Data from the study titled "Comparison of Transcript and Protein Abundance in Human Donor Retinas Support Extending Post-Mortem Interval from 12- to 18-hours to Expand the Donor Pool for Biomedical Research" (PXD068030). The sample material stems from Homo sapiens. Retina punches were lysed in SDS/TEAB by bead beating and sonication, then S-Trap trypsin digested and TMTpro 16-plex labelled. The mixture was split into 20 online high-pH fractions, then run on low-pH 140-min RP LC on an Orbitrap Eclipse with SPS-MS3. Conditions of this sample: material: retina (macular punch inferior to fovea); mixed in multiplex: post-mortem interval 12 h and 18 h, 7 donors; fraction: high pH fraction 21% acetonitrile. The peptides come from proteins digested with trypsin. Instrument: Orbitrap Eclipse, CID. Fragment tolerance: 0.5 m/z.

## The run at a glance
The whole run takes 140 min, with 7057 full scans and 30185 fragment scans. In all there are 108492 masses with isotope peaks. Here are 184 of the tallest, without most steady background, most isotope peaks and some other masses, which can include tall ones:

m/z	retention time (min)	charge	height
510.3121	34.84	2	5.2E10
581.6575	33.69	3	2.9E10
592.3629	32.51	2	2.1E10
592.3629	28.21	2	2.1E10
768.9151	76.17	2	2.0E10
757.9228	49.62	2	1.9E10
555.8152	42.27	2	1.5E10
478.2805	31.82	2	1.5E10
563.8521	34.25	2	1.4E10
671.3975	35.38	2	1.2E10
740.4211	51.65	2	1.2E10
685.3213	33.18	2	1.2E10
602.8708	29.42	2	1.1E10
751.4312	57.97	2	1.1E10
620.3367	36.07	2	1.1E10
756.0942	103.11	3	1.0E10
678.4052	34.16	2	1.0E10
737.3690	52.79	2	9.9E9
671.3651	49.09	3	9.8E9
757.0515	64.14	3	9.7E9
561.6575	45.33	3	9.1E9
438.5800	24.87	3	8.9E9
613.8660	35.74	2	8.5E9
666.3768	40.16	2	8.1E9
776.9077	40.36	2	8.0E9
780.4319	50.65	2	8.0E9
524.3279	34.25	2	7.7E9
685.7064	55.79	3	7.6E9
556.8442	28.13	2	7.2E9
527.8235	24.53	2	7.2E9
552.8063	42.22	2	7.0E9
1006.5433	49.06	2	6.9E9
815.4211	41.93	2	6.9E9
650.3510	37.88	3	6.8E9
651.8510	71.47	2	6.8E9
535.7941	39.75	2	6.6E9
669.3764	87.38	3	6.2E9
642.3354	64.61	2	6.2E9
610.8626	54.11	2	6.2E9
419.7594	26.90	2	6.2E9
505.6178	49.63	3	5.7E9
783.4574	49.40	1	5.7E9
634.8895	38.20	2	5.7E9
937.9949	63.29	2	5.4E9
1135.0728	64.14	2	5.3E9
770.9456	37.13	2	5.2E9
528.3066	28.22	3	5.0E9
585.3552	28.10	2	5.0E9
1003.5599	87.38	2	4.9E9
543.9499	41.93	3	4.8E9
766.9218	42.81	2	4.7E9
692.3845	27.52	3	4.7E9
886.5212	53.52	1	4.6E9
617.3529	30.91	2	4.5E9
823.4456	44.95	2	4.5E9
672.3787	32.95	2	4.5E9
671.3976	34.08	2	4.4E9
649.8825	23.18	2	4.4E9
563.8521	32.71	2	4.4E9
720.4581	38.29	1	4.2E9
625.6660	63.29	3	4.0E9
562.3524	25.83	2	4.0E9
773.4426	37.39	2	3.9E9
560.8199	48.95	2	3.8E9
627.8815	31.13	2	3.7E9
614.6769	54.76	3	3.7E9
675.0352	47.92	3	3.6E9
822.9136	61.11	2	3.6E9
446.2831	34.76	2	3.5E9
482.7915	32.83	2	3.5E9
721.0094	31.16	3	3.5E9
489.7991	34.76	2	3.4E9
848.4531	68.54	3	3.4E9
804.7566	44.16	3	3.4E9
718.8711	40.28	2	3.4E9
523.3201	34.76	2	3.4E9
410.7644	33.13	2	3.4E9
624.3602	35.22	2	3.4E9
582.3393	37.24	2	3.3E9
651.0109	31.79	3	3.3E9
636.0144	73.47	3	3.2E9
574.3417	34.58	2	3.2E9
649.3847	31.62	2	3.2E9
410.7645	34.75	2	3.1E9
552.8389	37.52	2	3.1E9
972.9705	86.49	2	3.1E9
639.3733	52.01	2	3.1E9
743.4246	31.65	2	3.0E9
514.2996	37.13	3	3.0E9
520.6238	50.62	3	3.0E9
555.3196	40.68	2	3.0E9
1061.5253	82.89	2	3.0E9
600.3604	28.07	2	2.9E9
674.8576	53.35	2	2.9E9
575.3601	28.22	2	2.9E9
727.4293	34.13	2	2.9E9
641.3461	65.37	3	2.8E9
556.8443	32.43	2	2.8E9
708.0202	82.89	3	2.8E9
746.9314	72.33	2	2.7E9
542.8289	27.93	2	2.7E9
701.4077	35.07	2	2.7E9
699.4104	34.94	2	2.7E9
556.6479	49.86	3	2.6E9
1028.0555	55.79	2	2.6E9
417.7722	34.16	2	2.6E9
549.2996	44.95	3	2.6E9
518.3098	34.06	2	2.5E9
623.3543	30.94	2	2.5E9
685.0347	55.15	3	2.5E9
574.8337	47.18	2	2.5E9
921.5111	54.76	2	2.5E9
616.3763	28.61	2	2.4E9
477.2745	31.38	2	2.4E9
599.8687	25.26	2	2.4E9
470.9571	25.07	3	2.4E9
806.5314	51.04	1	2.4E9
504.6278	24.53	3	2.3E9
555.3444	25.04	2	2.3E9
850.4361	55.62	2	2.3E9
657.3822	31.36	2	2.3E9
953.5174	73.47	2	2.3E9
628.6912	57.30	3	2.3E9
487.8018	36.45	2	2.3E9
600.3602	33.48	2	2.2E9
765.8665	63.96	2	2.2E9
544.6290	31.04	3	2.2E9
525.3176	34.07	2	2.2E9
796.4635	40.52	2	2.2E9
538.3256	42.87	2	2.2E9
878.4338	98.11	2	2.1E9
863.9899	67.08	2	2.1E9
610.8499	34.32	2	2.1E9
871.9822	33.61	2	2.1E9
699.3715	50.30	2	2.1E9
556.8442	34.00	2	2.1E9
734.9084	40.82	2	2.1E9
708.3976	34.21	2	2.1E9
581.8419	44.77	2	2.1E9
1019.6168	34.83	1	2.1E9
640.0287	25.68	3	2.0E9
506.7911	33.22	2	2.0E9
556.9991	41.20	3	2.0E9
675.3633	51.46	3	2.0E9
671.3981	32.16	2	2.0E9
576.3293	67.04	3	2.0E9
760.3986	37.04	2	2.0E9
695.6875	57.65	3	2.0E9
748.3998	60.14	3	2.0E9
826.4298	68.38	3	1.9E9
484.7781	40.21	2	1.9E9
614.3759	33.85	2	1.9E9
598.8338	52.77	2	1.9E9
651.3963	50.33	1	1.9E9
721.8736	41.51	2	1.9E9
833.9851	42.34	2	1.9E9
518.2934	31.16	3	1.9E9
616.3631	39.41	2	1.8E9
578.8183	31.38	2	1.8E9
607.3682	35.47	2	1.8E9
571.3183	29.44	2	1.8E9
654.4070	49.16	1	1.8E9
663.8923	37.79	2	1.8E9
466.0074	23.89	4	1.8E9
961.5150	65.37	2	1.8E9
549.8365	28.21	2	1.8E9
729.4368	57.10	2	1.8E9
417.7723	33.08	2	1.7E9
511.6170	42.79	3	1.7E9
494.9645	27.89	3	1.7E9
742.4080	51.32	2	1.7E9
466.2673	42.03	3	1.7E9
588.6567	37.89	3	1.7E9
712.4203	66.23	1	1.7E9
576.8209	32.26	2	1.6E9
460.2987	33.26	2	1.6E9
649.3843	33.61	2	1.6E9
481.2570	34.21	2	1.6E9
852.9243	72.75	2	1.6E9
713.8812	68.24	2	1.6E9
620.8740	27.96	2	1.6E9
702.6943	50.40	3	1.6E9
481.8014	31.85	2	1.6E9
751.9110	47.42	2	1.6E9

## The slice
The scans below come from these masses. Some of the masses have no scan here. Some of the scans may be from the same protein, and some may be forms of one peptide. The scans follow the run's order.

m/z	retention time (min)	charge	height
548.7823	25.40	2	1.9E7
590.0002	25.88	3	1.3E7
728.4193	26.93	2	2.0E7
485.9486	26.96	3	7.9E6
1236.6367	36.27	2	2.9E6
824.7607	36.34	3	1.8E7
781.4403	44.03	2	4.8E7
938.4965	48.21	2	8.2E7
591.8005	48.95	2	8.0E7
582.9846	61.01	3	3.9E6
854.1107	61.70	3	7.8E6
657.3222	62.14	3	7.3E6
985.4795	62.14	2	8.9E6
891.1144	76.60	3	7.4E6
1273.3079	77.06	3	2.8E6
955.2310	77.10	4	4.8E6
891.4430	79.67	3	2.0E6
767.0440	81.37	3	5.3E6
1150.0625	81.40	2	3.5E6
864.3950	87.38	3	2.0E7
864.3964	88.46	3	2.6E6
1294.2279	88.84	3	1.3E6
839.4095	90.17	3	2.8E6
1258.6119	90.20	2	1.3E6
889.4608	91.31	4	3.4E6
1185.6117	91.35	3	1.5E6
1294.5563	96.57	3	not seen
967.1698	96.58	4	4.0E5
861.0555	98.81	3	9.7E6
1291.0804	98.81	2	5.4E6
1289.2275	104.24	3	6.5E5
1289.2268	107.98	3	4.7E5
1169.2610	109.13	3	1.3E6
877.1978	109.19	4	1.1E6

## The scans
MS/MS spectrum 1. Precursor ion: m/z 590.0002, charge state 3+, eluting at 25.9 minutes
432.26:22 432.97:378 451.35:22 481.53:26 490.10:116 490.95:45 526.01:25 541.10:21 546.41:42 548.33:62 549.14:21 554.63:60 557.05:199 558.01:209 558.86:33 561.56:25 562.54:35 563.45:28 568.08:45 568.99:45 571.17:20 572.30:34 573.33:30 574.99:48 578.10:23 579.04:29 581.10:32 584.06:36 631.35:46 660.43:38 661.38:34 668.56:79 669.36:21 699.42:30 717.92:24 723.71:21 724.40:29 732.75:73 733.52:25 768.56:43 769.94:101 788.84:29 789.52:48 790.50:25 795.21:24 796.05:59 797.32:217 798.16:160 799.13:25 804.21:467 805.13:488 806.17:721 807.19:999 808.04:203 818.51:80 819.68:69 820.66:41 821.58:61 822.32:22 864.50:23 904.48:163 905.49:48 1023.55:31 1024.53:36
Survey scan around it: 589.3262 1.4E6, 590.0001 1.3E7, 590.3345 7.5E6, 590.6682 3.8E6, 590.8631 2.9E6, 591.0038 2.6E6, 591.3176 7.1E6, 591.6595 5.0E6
Marked peaks: 432.26 y3; 864.50 y4; 432.97 y4++; 490.10 y5++; 546.41 b2; 660.43 b3; 789.52 b4; 904.48 b5; 797.32 b8++; 790.50 b4 iso1; 905.49 b5 iso1
Possible identities:
1. (+304.21)-QLNEN(+0.98)K(+304.21)QER (confidence 75%)
2. (+304.21)-QLN(+0.98)ENK(+304.21)QER (confidence 20%)
Source protein: Splicing factor U2AF 65 kDa subunit (U2AF2, P26368)

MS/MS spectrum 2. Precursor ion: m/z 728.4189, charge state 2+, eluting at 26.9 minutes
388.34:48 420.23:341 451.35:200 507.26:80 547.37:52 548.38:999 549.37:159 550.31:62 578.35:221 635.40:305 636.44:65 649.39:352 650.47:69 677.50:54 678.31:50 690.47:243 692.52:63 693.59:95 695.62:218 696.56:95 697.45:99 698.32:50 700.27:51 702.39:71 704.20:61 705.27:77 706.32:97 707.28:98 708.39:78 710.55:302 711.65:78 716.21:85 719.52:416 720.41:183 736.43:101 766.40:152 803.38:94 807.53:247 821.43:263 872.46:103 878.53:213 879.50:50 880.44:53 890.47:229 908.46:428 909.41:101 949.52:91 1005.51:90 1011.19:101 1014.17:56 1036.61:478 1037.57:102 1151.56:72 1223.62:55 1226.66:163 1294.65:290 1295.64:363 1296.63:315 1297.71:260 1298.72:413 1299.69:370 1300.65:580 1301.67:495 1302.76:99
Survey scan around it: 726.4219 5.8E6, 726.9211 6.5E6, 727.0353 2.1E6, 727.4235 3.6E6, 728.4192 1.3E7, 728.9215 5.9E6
Marked peaks: 451.35 y1; 548.38 y2; 635.40 y3; 736.43 y4; 807.53 y5; 878.53 y6; 949.52 y7; 1036.61 y8; 420.23 b1; 507.26 b2; 578.35 b3; 649.39 b4; 821.43 b6; 908.46 b7; 1005.51 b8; 702.39 b5-H2O; 803.38 b6-H2O; 890.47 b7-H2O; 880.44 a7; 719.52 precursor-H2O++; 549.37 y2 iso1; 636.44 y3 iso1; 650.47 b4 iso1; 879.50 y6 iso1; 909.41 b7 iso1; 1037.57 y8 iso1
Possible identities:
1. (+304.21)-N(+0.98)SAAATSPK(+304.21) (confidence 99%)
Source protein: Calcium/calmodulin-dependent protein kinase type II subunit beta (CAMK2B, Q13554)

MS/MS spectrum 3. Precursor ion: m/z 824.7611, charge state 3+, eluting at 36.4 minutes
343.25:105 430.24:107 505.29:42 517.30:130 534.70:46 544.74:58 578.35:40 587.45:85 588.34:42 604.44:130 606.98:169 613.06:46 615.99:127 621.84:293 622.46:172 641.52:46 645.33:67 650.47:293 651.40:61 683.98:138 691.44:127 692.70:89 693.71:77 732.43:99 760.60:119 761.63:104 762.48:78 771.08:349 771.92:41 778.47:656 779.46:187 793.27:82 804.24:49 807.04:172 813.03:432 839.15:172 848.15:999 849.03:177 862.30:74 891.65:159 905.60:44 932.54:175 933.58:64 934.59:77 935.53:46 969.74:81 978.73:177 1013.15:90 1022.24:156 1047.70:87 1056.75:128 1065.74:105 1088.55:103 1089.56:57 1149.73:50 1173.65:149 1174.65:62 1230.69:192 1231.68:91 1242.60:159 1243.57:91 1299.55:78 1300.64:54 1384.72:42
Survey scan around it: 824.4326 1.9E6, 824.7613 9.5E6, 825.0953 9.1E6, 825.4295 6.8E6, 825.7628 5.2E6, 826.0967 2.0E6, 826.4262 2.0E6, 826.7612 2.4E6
Marked peaks: 343.25 y3; 430.24 y4; 517.30 y5; 645.33 y7; 732.43 y8; 1088.55 y12; 544.74 y12++; 1242.60 y14; 621.84 y14++; 1299.55 y15; 650.47 y15++; 771.08 y18++; 848.15 y20++; 891.65 y21++; 505.29 b2; 604.44 b3; 691.44 b4; 778.47 b5; 932.54 b7; 1173.65 b10; 1230.69 b11; 615.99 b11++; 1384.72 b13; 978.73 b20++; 1022.24 b21++; 1065.74 b22++; 1149.73 b24++; 839.15 y20-H2O++; 683.98 b13-H2O++; 905.60 b18-H2O++; 969.74 b20-H2O++; 1013.15 b21-H2O++; 1056.75 b22-H2O++; 779.46 b5 iso1; 933.58 b7 iso1; 1089.56 y12 iso1; 1174.65 b10 iso1; 1231.68 b11 iso1; 1243.57 y14 iso1; 1300.64 y15 iso1
Possible identities:
1. (+304.21)-TVVSSPGPGSGPGPGTTSGASSPAR (confidence 99%)
Source protein: SH3-containing GRB2-like protein 3-interacting protein 1 (SGIP1, Q9BQI5)

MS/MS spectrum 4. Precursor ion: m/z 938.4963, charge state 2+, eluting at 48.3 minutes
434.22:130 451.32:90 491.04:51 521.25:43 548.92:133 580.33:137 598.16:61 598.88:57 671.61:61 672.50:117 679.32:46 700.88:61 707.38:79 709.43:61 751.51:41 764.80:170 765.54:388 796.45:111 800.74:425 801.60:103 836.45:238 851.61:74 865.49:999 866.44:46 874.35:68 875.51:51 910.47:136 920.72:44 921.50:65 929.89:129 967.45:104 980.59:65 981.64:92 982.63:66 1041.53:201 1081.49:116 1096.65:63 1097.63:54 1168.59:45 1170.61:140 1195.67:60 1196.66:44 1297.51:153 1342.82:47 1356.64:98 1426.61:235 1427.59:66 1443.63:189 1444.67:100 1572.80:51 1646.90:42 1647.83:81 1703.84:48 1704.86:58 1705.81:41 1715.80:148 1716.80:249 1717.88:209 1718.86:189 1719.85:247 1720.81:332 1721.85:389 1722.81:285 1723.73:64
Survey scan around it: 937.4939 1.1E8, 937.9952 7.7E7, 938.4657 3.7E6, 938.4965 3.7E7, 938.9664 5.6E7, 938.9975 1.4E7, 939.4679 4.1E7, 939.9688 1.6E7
Marked peaks: nothing assigned
Possible identities: no reliable match

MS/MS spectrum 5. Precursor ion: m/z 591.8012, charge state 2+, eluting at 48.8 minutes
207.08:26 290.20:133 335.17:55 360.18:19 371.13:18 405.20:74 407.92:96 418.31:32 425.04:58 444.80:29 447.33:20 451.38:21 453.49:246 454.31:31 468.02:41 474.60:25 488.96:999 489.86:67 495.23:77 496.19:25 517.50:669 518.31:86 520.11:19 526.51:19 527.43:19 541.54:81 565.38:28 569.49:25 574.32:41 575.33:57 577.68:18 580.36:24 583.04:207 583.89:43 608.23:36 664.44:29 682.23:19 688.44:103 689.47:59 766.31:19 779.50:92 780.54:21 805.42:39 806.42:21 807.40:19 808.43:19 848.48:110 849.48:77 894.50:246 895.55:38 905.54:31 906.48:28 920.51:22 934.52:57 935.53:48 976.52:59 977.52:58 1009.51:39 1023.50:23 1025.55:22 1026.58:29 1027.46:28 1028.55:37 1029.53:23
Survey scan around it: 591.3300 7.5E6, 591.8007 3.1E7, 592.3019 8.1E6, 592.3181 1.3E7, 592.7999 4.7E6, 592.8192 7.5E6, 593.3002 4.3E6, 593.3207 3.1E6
Marked peaks: 207.08 y2; 335.17 y4; 495.23 y5; 608.23 y6; 447.33 b2; 575.33 b3; 688.44 b4; 848.48 b5; 905.54 b6; 976.52 b7; 583.04 precursor-H2O++; 496.19 y5 iso1; 689.47 b4 iso1; 849.48 b5 iso1
Possible identities:
1. (+304.21)-AAQLC(+57.02)GAGM (confidence 90%)
Source protein: Hexokinase-1 (HK1, P19367) (or a close relative)

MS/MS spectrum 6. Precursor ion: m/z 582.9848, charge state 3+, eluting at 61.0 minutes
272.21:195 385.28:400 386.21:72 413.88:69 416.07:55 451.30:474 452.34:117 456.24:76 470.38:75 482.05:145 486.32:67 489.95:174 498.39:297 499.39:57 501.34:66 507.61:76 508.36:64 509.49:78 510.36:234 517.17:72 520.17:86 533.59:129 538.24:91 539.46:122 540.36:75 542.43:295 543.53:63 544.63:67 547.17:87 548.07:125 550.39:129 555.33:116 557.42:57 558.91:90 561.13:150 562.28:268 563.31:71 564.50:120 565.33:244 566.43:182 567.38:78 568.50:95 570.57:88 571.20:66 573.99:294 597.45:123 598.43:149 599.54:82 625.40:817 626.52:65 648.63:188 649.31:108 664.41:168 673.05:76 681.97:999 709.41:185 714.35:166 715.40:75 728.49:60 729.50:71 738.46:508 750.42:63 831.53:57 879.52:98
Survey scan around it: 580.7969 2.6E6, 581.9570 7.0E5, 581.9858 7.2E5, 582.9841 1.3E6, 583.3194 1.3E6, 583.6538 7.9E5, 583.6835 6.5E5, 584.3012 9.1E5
Marked peaks: 272.21 y2; 385.28 y3; 498.39 y4; 597.45 y5; 728.49 y6; 542.43 y9++; 664.41 b4; 510.36 b7++; 625.40 b9++; 681.97 b10++; 738.46 b11++; 501.34 b7-H2O++; 729.50 b11-H2O++; 386.21 y3 iso1; 499.39 y4 iso1
Possible identities:
1. (+304.21)-QSGSPEEMVLLPR (confidence 99%)
Source protein: Intermembrane lipid transfer protein VPS13C (VPS13C, Q709C8)

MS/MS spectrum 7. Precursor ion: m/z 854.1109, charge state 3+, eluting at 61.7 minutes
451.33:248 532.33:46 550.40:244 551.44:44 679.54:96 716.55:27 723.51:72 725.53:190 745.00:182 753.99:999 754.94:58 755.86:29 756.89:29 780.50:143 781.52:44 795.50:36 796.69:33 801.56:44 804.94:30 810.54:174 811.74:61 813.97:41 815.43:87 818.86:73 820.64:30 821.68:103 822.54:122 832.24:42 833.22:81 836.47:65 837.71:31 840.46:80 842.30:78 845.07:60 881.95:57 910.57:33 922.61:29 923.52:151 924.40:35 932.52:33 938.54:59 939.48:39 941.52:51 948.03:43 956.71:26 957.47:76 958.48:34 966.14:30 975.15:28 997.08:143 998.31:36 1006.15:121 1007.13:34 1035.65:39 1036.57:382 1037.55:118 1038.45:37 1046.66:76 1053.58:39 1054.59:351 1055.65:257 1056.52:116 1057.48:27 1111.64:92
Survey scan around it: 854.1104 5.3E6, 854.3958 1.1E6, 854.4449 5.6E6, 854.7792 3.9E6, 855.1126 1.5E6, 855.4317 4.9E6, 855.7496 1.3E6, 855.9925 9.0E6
Marked peaks: nothing assigned
Possible identities: unassigned

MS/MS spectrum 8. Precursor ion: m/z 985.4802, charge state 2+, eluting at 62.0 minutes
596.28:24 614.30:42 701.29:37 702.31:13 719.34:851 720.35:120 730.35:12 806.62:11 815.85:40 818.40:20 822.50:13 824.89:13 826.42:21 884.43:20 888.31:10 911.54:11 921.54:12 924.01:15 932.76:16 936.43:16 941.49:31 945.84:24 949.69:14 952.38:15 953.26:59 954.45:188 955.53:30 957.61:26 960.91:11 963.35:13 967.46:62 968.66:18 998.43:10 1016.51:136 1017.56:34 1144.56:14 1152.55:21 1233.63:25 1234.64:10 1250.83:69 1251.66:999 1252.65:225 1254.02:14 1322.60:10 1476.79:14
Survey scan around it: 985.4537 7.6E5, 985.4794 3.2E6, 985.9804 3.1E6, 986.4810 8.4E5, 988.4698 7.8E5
Marked peaks: 719.34 y7; 818.40 y8; 1016.51 y10; 826.42 b4; 954.45 b5; 1152.55 b7; 1251.66 b8; 1476.79 b10; 701.29 y7-H2O; 1233.63 b8-H2O; 720.35 y7 iso1; 955.53 b5 iso1; 1017.56 y10 iso1; 1252.65 b8 iso1
Possible identities:
1. (+304.21)-FC(+57.02)VDQPTVPQTASES (confidence 90%)
Source protein: B-cell CLL/lymphoma 7 protein family member B (BCL7B, Q9BQE9)

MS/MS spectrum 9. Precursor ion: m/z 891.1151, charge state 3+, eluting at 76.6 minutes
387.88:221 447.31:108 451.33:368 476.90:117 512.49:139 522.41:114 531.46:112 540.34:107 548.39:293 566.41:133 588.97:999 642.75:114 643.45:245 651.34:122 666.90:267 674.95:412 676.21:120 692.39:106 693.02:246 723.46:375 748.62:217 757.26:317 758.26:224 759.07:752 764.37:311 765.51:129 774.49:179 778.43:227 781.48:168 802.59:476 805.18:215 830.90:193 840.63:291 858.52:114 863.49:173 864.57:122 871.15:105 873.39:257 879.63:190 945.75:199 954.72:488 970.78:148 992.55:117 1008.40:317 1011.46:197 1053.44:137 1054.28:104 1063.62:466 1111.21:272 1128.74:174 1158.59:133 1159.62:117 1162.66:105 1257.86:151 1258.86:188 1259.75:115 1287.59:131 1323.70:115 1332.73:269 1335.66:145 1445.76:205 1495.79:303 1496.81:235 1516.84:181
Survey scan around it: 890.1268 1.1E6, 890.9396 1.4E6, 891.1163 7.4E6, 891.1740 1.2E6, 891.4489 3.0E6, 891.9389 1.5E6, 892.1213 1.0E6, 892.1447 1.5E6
Marked peaks: 651.34 y6; 764.37 y7; 879.63 y8; 992.55 y9; 1063.62 y10; 1323.70 y12; 774.49 b4; 387.88 b4++; 531.46 b7++; 674.95 b10++; 805.18 b12++; 840.63 b13++; 954.72 b15++; 1011.46 b16++; 588.97 y11++ or b8++; 748.62 y14++ or b11++; 1158.59 b8-H2O or y11-H2O; 1495.79 y14 or b11; 765.51 y7 iso1
Possible identities:
1. (+304.21)-RTPDGTEN(+0.98)GDFLALDLGGTNFR (confidence 40%)
Source protein: Hexokinase-1 (HK1, P19367), if the peptide is right

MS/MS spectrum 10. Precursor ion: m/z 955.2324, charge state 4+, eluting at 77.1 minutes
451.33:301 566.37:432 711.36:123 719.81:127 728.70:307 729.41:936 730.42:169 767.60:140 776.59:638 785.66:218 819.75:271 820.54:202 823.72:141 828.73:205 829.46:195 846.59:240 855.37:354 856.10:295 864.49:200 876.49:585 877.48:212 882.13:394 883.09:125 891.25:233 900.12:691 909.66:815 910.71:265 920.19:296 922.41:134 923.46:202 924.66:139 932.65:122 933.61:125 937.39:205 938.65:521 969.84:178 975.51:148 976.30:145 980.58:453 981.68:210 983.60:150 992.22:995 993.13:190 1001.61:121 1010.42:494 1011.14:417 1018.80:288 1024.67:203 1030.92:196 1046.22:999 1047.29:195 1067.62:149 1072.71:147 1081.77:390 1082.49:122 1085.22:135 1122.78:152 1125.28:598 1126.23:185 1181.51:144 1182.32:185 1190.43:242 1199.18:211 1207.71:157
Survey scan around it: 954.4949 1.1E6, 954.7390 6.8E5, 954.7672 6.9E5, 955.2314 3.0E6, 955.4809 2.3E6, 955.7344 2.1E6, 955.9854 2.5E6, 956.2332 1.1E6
Marked peaks: 451.33 y1; 566.37 y2; 729.41 y3; 876.49 y4; 975.51 y5; 909.66 y13++; 1010.42 y15++; 1046.22 y16++; 1081.77 y17++; 1125.28 y18++; 980.58 b7; 1067.62 b8; 864.49 b15++; 900.12 b16++; 1199.18 b22++; 992.22 b18-H2O++; 711.36 y3-H2O or y9++; 730.42 y3 iso1; 877.48 y4 iso1; 981.68 b7 iso1
Possible identities:
1. (+304.21)-AESTSSISSTNSLSAATTPTVVSEDDVFYDK(+304.21) (confidence 90%)
Source protein: Isoform 5 of SH3-containing GRB2-like protein 3-interacting protein 1 (SGIP1, Q9BQI5-5)

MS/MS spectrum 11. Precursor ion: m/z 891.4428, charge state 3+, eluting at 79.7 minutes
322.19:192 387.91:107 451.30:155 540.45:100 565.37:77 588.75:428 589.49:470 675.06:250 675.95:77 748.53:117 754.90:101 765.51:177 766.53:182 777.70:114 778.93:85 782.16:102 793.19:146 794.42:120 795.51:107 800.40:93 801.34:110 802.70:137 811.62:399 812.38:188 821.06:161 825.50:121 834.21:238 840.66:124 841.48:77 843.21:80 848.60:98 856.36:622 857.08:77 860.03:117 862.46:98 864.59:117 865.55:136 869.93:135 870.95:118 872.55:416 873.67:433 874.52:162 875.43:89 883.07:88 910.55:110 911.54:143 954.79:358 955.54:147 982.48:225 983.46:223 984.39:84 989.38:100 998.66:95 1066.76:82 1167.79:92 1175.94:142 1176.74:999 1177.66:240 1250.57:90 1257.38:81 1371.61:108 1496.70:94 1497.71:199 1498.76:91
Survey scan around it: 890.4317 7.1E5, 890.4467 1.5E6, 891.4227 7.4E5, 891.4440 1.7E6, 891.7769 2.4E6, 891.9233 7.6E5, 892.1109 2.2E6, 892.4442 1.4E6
Marked peaks: 322.19 y2; 765.51 y7; 589.49 y11++; 1496.70 y14; 387.91 b4++; 1176.74 b8; 675.06 b10++; 840.66 b13++; 954.79 b15++; 748.53 b11++ or y7-NH3
Possible identities:
1. (+304.21)-RTPDGTEN(+0.98)GDFLALDLGGTN(+0.98)FR (confidence 60%)
Source protein: Hexokinase-1 (HK1, P19367), if the peptide is right

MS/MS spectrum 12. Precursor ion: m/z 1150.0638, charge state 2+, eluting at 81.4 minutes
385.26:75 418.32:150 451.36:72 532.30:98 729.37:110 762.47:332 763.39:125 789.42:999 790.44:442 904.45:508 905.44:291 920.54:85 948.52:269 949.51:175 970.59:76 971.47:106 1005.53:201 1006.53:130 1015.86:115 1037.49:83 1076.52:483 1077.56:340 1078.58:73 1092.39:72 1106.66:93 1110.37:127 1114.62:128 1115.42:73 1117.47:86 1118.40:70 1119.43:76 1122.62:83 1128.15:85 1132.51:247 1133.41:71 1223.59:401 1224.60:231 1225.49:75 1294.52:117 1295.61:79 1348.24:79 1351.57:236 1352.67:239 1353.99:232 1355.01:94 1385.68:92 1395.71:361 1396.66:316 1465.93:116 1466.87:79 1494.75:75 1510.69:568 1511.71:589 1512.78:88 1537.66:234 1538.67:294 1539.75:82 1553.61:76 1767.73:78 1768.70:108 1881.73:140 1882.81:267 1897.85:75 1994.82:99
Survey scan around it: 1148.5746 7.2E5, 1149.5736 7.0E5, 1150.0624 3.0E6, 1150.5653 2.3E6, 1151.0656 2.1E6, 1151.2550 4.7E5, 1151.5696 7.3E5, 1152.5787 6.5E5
Marked peaks: 789.42 y7; 904.45 y8; 1076.52 y10; 1223.59 y11; 1294.52 y12; 1351.57 y13; 1537.66 y14; 1881.73 y17; 418.32 b1; 762.47 b4; 948.52 b5; 1005.53 b6; 1395.71 b10; 1510.69 b11; 385.26 y3-H2O; 1994.82 b16-NH3; 920.54 a5; 532.30 y4 or b2; 763.39 b4 iso1; 790.44 y7 iso1; 905.44 y8 iso1; 949.51 b5 iso1; 1006.53 b6 iso1; 1077.56 y10 iso1; 1224.60 y11 iso1; 1295.61 y12 iso1; 1352.67 y13 iso1; 1396.66 b10 iso1; 1511.71 b11 iso1
Possible identities:
1. (+304.21)-INTEWGAFGDDGSLEDIR (confidence 99%)
Source protein: Hexokinase-1 (HK1, P19367)

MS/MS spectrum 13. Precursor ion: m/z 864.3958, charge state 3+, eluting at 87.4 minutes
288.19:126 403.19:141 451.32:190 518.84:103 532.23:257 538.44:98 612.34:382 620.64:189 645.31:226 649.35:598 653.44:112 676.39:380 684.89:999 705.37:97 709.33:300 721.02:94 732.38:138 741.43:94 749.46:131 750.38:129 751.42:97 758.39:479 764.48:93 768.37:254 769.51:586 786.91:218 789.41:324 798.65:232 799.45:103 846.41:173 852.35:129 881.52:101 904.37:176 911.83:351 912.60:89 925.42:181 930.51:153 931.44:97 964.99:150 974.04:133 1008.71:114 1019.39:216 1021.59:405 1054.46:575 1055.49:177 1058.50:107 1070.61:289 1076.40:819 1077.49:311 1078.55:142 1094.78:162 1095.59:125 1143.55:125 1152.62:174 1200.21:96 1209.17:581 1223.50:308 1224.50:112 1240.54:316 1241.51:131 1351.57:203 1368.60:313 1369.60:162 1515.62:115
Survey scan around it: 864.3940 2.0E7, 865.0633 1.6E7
Against scan 12, the neutral mass is about 292.05 Da heavier. The peaks in common include scan 12's y7, y8, y10, y11 and y13. Shifted by that mass: scan 12's b4 to 1054.46 (b6 here), b5 to 1240.54 (b7 here).
Marked peaks: 288.19 y2; 403.19 y3; 532.23 y4; 645.31 y5; 732.38 y6; 789.41 y7; 904.37 y8; 1019.39 y9; 1076.40 y10; 1223.50 y11; 612.34 y11++; 1351.57 y13; 676.39 y13++; 769.51 y14++; 709.33 b3; 925.42 b5; 1054.46 b6; 1240.54 b7; 649.35 b8++; 1368.60 b9; 684.89 b9++; 1515.62 b10; 758.39 b10++; 786.91 b11++; 930.51 b14++; 974.04 b15++; 1152.62 b18++; 1209.17 b19++; 749.46 b10-H2O++; 964.99 b15-H2O++; 1021.59 b16-H2O++; 1143.55 b18-H2O++; 1200.21 b19-H2O++; 1055.49 b6 iso1; 1077.49 y10 iso1; 1224.50 y11 iso1; 1241.51 b7 iso1; 1369.60 b9 iso1
Possible identities:
1. (+304.21)-MC(+57.02)IN(+0.98)TEWGAFGDDGSLEDIR (confidence 95%)
Source protein: Hexokinase-1 (HK1, P19367)

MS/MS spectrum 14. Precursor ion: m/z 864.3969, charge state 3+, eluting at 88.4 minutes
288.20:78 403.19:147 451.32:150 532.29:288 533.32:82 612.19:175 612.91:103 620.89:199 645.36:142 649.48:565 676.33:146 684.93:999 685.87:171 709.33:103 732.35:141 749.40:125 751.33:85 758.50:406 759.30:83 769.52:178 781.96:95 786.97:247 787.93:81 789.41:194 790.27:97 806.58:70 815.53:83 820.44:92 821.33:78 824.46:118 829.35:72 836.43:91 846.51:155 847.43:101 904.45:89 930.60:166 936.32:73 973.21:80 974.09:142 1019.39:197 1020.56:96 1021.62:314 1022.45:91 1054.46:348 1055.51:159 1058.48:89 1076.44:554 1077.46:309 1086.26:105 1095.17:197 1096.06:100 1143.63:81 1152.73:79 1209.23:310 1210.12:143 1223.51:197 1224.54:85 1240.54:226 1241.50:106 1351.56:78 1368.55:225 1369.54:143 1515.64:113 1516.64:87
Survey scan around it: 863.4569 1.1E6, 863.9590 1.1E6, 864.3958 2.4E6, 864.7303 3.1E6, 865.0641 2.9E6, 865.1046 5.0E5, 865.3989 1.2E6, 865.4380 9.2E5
The same precursor as scan 13. Shared peaks include scan 13's y7, y8, y9, y10, y11, y11++, y13++ and y14++.
Marked peaks: 288.20 y2; 403.19 y3; 532.29 y4; 645.36 y5; 732.35 y6; 789.41 y7; 904.45 y8; 1019.39 y9; 1076.44 y10; 1223.51 y11; 612.19 y11++; 676.33 y13++; 769.52 y14++; 709.33 b3; 824.46 b4; 1054.46 b6; 1240.54 b7; 649.48 b8++; 1368.55 b9; 684.93 b9++; 1515.64 b10; 758.50 b10++; 786.97 b11++; 930.60 b14++; 974.09 b15++; 1095.17 b17++; 1152.73 b18++; 1209.23 b19++; 1058.48 y10-H2O; 749.40 b10-H2O++; 1021.62 b16-H2O++; 1143.63 b18-H2O++; 533.32 y4 iso1; 790.27 y7 iso1; 1020.56 y9 iso1; 1055.51 b6 iso1; 1077.46 y10 iso1; 1224.54 y11 iso1; 1241.50 b7 iso1; 1369.54 b9 iso1; 1516.64 b10 iso1
Possible identities:
1. (+304.21)-MC(+57.02)IN(+0.98)TEWGAFGDDGSLEDIR (confidence 98%)
Source protein: Hexokinase-1 (HK1, P19367)

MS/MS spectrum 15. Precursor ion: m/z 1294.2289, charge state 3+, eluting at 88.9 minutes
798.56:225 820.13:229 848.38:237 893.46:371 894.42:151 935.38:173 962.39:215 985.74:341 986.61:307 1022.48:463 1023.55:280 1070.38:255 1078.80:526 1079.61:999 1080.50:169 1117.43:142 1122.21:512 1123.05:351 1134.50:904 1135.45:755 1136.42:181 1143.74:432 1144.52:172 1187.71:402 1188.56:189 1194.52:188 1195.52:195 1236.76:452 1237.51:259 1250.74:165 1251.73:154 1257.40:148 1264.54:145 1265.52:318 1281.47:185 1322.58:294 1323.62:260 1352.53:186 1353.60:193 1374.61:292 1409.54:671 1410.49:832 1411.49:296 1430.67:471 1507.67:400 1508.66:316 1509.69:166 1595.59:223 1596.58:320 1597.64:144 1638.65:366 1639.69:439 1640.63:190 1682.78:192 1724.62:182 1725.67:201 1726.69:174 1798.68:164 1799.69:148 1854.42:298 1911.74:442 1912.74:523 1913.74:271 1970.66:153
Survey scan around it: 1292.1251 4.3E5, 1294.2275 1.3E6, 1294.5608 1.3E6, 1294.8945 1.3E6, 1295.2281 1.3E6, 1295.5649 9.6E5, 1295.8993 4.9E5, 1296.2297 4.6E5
Marked peaks: 848.38 y7; 962.39 y8; 1134.50 y10; 1281.47 y11; 1352.53 y12; 1409.54 y13; 1595.59 y14; 798.56 y14++; 1724.62 y15; 985.74 y17++; 1122.21 y19++; 1187.71 y20++; 893.46 b5; 1022.48 b6; 1194.52 b8; 1322.58 b9; 1507.67 b11; 1638.65 b12; 1798.68 b13; 1911.74 b14; 1078.80 b16++; 1143.74 b17++; 1236.76 b18++; 1265.52 b19++; 1117.43 y10-NH3; 1264.54 y11-NH3; 894.42 b5 iso1; 1023.55 b6 iso1; 1135.45 y10 iso1; 1323.62 b9 iso1; 1353.60 y12 iso1; 1508.66 b11 iso1; 1639.69 b12 iso1; 1725.67 y15 iso1; 1799.69 b13 iso1; 1912.74 b14 iso1
Possible identities:
1. (+304.21)-NVEM(+15.99)VEGDQGQMC(+57.02)INMEWGAFGDNGC(+57.02)LDDIR (confidence 99%)
Source protein: Hexokinase-1 (HK1, P19367)

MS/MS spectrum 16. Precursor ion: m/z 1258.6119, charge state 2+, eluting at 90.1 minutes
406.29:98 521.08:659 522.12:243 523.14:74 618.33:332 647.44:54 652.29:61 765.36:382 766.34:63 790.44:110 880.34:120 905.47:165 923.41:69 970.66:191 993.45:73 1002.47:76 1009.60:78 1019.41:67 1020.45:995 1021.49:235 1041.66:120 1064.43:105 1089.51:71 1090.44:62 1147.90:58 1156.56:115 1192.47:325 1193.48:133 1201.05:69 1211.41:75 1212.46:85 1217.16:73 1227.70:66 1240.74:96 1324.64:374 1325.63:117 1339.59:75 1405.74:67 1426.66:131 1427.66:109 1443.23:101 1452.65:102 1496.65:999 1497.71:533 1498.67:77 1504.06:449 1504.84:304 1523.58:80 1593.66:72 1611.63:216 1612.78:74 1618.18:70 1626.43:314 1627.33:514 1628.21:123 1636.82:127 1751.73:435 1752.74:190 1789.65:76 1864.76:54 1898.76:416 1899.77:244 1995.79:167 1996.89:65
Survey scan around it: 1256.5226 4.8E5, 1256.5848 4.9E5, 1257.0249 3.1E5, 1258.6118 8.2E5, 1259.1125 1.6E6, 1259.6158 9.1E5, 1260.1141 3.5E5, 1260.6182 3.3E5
Marked peaks: 652.29 y6; 765.36 y7; 880.34 y8; 993.45 y9; 1064.43 y10; 1324.64 y12; 1496.65 y14; 1611.63 y15; 1898.76 y18; 406.29 b1; 618.33 b3; 905.47 b6; 1020.45 b7; 1192.47 b9; 1339.59 b10; 1452.65 b11; 1523.58 b12; 1636.82 b13; 1751.73 b14; 1864.76 b15; 1593.66 y15-H2O; 1995.79 y19-H2O; 1002.47 b7-H2O; 647.44 a4; 766.34 y7 iso1; 1021.49 b7 iso1; 1193.48 b9 iso1; 1325.63 y12 iso1; 1497.71 y14 iso1; 1612.78 y15 iso1; 1752.74 b14 iso1; 1899.77 y18 iso1
Possible identities:
1. (+304.21)-TPDGTEN(+0.98)GDFLALDLGGTN(+0.98)FR (confidence 98%)
Source protein: Hexokinase-1 (HK1, P19367)

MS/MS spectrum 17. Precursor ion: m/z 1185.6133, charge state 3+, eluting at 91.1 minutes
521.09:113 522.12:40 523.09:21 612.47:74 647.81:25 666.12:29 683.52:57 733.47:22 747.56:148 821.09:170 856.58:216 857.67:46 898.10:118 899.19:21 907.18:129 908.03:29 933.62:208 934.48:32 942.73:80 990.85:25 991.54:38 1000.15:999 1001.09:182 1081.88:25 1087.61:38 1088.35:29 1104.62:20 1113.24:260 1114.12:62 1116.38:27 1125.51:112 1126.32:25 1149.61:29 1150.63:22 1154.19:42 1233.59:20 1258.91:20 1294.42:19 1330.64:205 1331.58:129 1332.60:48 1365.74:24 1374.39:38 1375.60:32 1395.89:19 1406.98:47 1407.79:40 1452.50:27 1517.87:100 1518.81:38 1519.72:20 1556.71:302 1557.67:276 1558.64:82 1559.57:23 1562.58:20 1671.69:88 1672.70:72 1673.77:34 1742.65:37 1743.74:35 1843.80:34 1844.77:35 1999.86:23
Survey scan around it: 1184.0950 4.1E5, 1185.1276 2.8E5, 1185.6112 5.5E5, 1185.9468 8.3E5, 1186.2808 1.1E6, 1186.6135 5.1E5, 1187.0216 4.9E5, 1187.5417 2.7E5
Marked peaks: 1233.59 y10; 1330.64 y11; 1556.71 y13; 1671.69 y14; 1742.65 y15; 1843.80 y16; 612.47 b5++; 647.81 b6++; 1365.74 b7; 683.52 b7++; 747.56 b8++; 821.09 b9++; 856.58 b10++; 907.18 b11++; 942.73 b12++; 1000.15 b13++; 1113.24 b15++; 1452.50 b21++; 1562.58 b23++; 1125.51 b25+++; 898.10 b11-H2O++; 933.62 b12-H2O++; 1331.58 y11 iso1; 1557.67 y13 iso1; 1672.70 y14 iso1; 1743.74 y15 iso1; 1844.77 y16 iso1
Possible identities:
1. (+304.21)-K(+304.21)EIEDAAQFATADPEPPLEELGYHIY (confidence 99%)
Source protein: Pyruvate dehydrogenase E1 component subunit alpha, somatic form, mitochondrial (PDHA1, P08559)

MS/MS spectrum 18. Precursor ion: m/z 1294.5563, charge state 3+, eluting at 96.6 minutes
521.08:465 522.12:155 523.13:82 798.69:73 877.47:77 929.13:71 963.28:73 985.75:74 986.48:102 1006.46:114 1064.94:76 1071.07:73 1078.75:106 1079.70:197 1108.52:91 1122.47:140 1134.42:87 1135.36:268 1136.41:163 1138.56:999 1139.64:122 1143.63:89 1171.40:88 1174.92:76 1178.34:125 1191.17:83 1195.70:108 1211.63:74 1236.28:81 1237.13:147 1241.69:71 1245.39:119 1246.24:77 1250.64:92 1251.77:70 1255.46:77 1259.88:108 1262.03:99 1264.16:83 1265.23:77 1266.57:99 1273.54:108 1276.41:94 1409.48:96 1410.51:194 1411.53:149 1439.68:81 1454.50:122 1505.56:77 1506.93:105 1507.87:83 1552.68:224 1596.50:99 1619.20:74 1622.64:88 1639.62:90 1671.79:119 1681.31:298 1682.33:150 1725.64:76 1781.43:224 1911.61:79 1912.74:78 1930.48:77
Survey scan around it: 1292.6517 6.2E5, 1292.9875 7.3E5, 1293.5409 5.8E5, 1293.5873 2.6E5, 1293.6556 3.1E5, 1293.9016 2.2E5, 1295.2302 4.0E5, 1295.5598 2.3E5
Relative to scan 15, this peptide measures about 0.98 Da heavier. Shared peaks include scan 15's b17++, y14++, y17++ and y19++.
Marked peaks: 963.28 y8; 1135.36 y10; 1410.51 y13; 1596.50 y14; 798.69 y14++; 1725.64 y15; 929.13 y16++; 985.75 y17++; 1122.47 y19++; 1259.88 y21++; 1552.68 y27++; 877.47 b5; 1006.46 b6; 1143.63 b17++; 1134.42 b17-H2O++; 1136.41 y10 iso1; 1411.53 y13 iso1
Possible identities:
1. (+304.21)-NVEMVEGDQGQM(+15.99)C(+57.02)INMEWGAFGDN(+0.98)GC(+57.02)LDDIR (confidence 65%)
2. (+304.21)-NVEMVEGDQGQMC(+57.02)INM(+15.99)EWGAFGDN(+0.98)GC(+57.02)LDDIR (confidence 20%)
Source protein: Hexokinase-1 (HK1, P19367)

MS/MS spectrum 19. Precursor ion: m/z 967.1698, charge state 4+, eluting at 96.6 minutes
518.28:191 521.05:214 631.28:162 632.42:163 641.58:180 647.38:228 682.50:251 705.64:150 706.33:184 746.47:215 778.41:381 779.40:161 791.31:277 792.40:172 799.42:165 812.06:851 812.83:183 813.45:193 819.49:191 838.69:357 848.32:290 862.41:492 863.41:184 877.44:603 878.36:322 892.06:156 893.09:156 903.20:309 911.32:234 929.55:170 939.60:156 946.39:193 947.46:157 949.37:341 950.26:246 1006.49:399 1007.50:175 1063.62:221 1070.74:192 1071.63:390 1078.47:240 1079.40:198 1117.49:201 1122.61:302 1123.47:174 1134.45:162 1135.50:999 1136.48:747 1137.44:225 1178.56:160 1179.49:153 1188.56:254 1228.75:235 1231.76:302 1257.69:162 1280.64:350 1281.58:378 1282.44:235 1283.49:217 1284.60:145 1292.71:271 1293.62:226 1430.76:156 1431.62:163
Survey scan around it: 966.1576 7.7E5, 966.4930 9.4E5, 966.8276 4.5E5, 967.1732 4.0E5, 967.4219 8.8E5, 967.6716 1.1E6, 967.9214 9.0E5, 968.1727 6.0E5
Marked peaks: 631.28 y5; 791.31 y6; 848.32 y7; 1078.47 y9; 1122.61 y19++; 1280.64 y22++; 1430.76 y25++; 647.38 b3; 778.41 b4; 877.44 b5; 1006.49 b6; 1063.62 b7; 1178.56 b8; 1228.75 b18++; 1292.71 b20++; 946.39 y8-NH3; 518.28 y4 or b2; 1135.50 y10 or b17++; 779.40 b4 iso1; 792.40 y6 iso1; 878.36 b5 iso1; 1007.50 b6 iso1; 1079.40 y9 iso1
Possible identities:
1. (+304.21)-NVEMVEGDQGQMC(+57.02)INMEWGAFGDN(+0.98)GC(+57.02)LDDIR (confidence 90%)
Source protein: Hexokinase-1 (HK1, P19367)

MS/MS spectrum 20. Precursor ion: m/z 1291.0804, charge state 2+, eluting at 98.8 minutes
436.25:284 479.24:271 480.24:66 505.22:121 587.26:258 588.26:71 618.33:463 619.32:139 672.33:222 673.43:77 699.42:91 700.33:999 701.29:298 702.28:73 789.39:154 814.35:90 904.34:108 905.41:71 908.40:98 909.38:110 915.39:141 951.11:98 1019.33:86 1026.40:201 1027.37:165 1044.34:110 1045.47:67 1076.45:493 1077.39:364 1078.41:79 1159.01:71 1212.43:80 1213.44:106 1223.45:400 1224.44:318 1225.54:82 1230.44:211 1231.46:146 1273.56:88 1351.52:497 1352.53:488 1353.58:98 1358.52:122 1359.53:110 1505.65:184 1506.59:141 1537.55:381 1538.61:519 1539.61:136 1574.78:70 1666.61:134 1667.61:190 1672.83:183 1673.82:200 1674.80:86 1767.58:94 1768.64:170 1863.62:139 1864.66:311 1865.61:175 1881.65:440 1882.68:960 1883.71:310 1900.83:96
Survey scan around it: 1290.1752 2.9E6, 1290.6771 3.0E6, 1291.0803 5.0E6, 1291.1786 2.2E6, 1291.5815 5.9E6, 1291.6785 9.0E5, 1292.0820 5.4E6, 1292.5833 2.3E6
Compared with scan 13, the neutral mass is about 10.02 Da lighter. Shared peaks include scan 13's y7, y8, y9, y10, y11 and y13. Shifted by that mass: scan 13's b5 to 915.39, b6 to 1044.34, b7 to 1230.44, b9 to 1358.52, b10 to 1505.65.
Marked peaks: 789.39 y7; 904.34 y8; 1019.33 y9; 1076.45 y10; 1223.45 y11; 1351.52 y13; 1537.55 y14; 1666.61 y15; 1767.58 y16; 1881.65 y17; 436.25 b1; 587.26 b2; 700.33 b3; 814.35 b4; 915.39 b5; 1044.34 b6; 1230.44 b7; 1358.52 b9; 1505.65 b10; 1026.40 b6-H2O; 1212.43 b7-H2O; 1213.44 b7-NH3; 672.33 a3; 588.26 b2 iso1; 701.29 b3 iso1; 905.41 y8 iso1; 1045.47 b6 iso1; 1077.39 y10 iso1; 1224.44 y11 iso1; 1231.46 b7 iso1; 1352.53 y13 iso1; 1359.53 b9 iso1; 1506.59 b10 iso1
Possible identities:
1. (+304.21)-MC(+47.98)INTEWGAFGDDGSLEDIR (confidence 90%)
Source protein: Hexokinase-1 (HK1, P19367)

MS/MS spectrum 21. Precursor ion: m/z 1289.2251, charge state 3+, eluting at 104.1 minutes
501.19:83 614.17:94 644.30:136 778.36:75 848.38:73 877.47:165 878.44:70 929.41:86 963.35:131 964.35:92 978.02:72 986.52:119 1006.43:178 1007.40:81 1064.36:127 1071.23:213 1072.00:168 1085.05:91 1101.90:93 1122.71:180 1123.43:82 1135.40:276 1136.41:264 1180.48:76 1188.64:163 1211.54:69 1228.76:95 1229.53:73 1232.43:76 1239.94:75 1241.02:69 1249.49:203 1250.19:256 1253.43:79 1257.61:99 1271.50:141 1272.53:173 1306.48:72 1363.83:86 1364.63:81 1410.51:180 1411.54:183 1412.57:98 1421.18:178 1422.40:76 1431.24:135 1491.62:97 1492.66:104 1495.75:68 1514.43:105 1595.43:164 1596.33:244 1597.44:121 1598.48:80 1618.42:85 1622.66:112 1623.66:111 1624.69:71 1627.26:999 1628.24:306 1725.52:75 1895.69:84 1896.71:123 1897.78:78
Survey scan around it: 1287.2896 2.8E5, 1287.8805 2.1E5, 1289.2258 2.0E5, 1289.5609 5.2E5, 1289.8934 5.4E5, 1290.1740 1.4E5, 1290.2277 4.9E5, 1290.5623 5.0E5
Same neutral mass as scan 19, at another charge, but 7 min later. Recurring here: that scan's b4, b5, b6, b18++, y7 and y19++.
Marked peaks: 848.38 y7; 963.35 y8; 1135.40 y10; 1410.51 y13; 1725.52 y15; 1122.71 y19++; 778.36 b4; 877.47 b5; 1006.43 b6; 1306.48 b9; 1491.62 b11; 1622.66 b12; 1895.69 b14; 1071.23 b16++; 1228.76 b18++; 1618.42 b26++; 614.17 y5-NH3; 1271.50 y22-H2O++; 501.19 b2-NH3 or y4-NH3; 878.44 b5 iso1; 964.35 y8 iso1; 1007.40 b6 iso1; 1411.54 y13 iso1; 1492.66 b11 iso1; 1623.66 b12 iso1
Possible identities:
1. (+304.21)-NVEMVEGDQGQMC(+57.02)INMEWGAFGDN(+0.98)GC(+57.02)LDDIR (confidence 90%)
Source protein: Hexokinase-1 (HK1, P19367)

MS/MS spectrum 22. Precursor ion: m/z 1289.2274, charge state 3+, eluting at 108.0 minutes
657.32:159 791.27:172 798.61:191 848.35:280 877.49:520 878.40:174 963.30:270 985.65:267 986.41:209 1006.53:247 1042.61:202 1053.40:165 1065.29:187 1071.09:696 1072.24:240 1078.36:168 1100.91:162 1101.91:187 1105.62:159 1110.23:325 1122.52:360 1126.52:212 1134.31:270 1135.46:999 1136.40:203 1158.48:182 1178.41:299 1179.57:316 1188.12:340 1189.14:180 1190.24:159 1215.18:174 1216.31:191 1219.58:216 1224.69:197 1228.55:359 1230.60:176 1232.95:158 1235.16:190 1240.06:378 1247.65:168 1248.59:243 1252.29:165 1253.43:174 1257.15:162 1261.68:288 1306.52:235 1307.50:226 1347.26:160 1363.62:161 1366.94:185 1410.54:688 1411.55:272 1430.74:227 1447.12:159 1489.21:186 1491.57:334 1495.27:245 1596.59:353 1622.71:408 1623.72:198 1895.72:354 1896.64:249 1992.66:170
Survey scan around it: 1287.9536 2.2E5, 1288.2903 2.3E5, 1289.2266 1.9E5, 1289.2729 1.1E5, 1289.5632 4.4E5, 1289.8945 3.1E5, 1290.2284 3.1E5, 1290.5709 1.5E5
The same precursor as scan 21, but 4 min later. Shared peaks include that scan's b14, b16++, b18++, y7, y8, y10, y13 and y19++.
Marked peaks: 791.27 y6; 848.35 y7; 963.30 y8; 1078.36 y9; 1135.46 y10; 1410.54 y13; 1596.59 y14; 1042.61 y18++; 1122.52 y19++; 1188.12 y20++; 1252.29 y21++; 1430.74 y25++; 1495.27 y26++; 877.49 b5; 1006.53 b6; 1178.41 b8; 1306.52 b9; 1363.62 b10; 1491.57 b11; 1622.71 b12; 1895.72 b14; 1071.09 b16++; 1228.55 b18++; 1257.15 b19++; 1126.52 b17-H2O++; 1219.58 b18-H2O++; 878.40 b5 iso1; 1136.40 y10 iso1; 1307.50 b9 iso1; 1411.55 y13 iso1; 1623.72 b12 iso1; 1896.64 b14 iso1
Possible identities:
1. (+304.21)-NVEMVEGDQGQMC(+57.02)INMEWGAFGDN(+0.98)GC(+57.02)LDDIR (confidence 98%)
Source protein: Hexokinase-1 (HK1, P19367)

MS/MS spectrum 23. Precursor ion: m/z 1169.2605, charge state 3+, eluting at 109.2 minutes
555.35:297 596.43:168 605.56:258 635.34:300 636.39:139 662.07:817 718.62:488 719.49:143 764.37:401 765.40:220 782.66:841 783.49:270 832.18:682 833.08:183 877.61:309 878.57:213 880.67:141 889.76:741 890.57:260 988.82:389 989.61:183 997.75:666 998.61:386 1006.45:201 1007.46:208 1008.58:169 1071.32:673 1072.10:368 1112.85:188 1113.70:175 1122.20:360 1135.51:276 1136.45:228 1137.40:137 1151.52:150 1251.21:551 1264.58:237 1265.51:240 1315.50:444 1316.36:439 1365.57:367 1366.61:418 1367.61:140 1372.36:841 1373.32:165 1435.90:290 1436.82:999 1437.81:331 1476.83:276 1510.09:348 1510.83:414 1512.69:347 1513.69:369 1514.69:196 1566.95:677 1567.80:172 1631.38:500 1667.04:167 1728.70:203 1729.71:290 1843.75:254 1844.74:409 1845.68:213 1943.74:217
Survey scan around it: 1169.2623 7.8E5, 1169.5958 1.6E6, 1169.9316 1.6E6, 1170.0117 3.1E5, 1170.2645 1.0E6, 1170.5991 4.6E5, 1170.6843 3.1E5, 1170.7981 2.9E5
Marked peaks: 635.34 y5; 764.37 y6; 877.61 y7; 1006.45 y8; 1135.51 y9; 1264.58 y10; 1365.57 y11; 1512.69 y12; 1728.70 y14; 1843.75 y15; 555.35 b2; 605.56 b8++; 662.07 b9++; 1435.90 b10; 718.62 b10++; 782.66 b11++; 832.18 b12++; 889.76 b13++; 997.75 b15++; 1071.32 b16++; 1315.50 b20++; 1510.09 b23++; 1112.85 b17-H2O++; 880.67 b5 or b13-H2O++; 636.39 y5 iso1; 765.40 y6 iso1; 878.57 y7 iso1; 1136.45 y9 iso1; 1513.69 y12 iso1
Possible identities:
1. (+304.21)-LHPDLQSNLLQVDSEFTEEEIEFLEAR (confidence 99%)
Source protein: Glutathione hydrolase 7 (GGT7, Q9UJ14)

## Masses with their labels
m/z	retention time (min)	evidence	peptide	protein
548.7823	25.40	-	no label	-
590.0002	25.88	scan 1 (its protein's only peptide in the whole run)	(+304.21)-QLNEN(+0.98)K(+304.21)QER (site uncertain)	U2AF2 (rests on one peptide)
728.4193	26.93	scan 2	(+304.21)-N(+0.98)SAAATSPK(+304.21)	CAMK2B
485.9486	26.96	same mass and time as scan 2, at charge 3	(+304.21)-N(+0.98)SAAATSPK(+304.21)	CAMK2B
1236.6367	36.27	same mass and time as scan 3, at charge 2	(+304.21)-TVVSSPGPGSGPGPGTTSGASSPAR	SGIP1
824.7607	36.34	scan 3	(+304.21)-TVVSSPGPGSGPGPGTTSGASSPAR	SGIP1
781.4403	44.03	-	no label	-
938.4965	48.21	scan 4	no label	-
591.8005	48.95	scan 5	(+304.21)-AAQLC(+57.02)GAGM	HK1 (or a close relative)
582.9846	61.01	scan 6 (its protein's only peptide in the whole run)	(+304.21)-QSGSPEEMVLLPR	VPS13C (rests on one peptide)
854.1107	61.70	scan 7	no label	-
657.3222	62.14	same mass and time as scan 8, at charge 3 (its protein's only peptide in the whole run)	(+304.21)-FC(+57.02)VDQPTVPQTASES	BCL7B (rests on one peptide)
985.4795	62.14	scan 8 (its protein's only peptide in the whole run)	(+304.21)-FC(+57.02)VDQPTVPQTASES	BCL7B (rests on one peptide)
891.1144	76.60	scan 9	(+304.21)-RTPDGTEN(+0.98)GDFLALDLGGTNFR (only a guess)	HK1, if the peptide is right
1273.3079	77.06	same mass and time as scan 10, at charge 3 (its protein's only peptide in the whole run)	(+304.21)-AESTSSISSTNSLSAATTPTVVSEDDVFYDK(+304.21)	SGIP1 (rests on one peptide)
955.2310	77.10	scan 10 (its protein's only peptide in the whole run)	(+304.21)-AESTSSISSTNSLSAATTPTVVSEDDVFYDK(+304.21)	SGIP1 (rests on one peptide)
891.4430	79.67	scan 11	(+304.21)-RTPDGTEN(+0.98)GDFLALDLGGTN(+0.98)FR (uncertain)	HK1, if the peptide is right
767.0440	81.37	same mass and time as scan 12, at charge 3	(+304.21)-INTEWGAFGDDGSLEDIR	HK1
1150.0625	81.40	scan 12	(+304.21)-INTEWGAFGDDGSLEDIR	HK1
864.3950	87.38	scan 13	(+304.21)-MC(+57.02)IN(+0.98)TEWGAFGDDGSLEDIR	HK1
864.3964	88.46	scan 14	(+304.21)-MC(+57.02)IN(+0.98)TEWGAFGDDGSLEDIR	HK1
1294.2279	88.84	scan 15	(+304.21)-NVEM(+15.99)VEGDQGQMC(+57.02)INMEWGAFGDNGC(+57.02)LDDIR	HK1
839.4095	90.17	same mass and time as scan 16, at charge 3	(+304.21)-TPDGTEN(+0.98)GDFLALDLGGTN(+0.98)FR	HK1
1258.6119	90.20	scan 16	(+304.21)-TPDGTEN(+0.98)GDFLALDLGGTN(+0.98)FR	HK1
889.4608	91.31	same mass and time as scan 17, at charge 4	(+304.21)-K(+304.21)EIEDAAQFATADPEPPLEELGYHIY	PDHA1
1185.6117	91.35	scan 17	(+304.21)-K(+304.21)EIEDAAQFATADPEPPLEELGYHIY	PDHA1
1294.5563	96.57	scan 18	(+304.21)-NVEMVEGDQGQM(+15.99)C(+57.02)INMEWGAFGDN(+0.98)GC(+57.02)LDDIR (site uncertain)	HK1
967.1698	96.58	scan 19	(+304.21)-NVEMVEGDQGQMC(+57.02)INMEWGAFGDN(+0.98)GC(+57.02)LDDIR	HK1
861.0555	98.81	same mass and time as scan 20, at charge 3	(+304.21)-MC(+47.98)INTEWGAFGDDGSLEDIR	HK1
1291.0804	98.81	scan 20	(+304.21)-MC(+47.98)INTEWGAFGDDGSLEDIR	HK1
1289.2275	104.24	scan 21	(+304.21)-NVEMVEGDQGQMC(+57.02)INMEWGAFGDN(+0.98)GC(+57.02)LDDIR	HK1
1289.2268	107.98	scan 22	(+304.21)-NVEMVEGDQGQMC(+57.02)INMEWGAFGDN(+0.98)GC(+57.02)LDDIR	HK1
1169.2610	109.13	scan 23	(+304.21)-LHPDLQSNLLQVDSEFTEEEIEFLEAR	GGT7
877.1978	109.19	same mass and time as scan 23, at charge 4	(+304.21)-LHPDLQSNLLQVDSEFTEEEIEFLEAR	GGT7

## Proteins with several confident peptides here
- Scans 5, 12, 13, 14, 15, 16, 18, 19, 20, 21 and 22: 5 peptides of Hexokinase-1 (HK1, P19367). These scans cover residues 255-274, 519-539, 692-722 and 830-838 of its 917 residues. 1 of the peptides could also come from a close relative. Scans 9 and 11 may belong here too.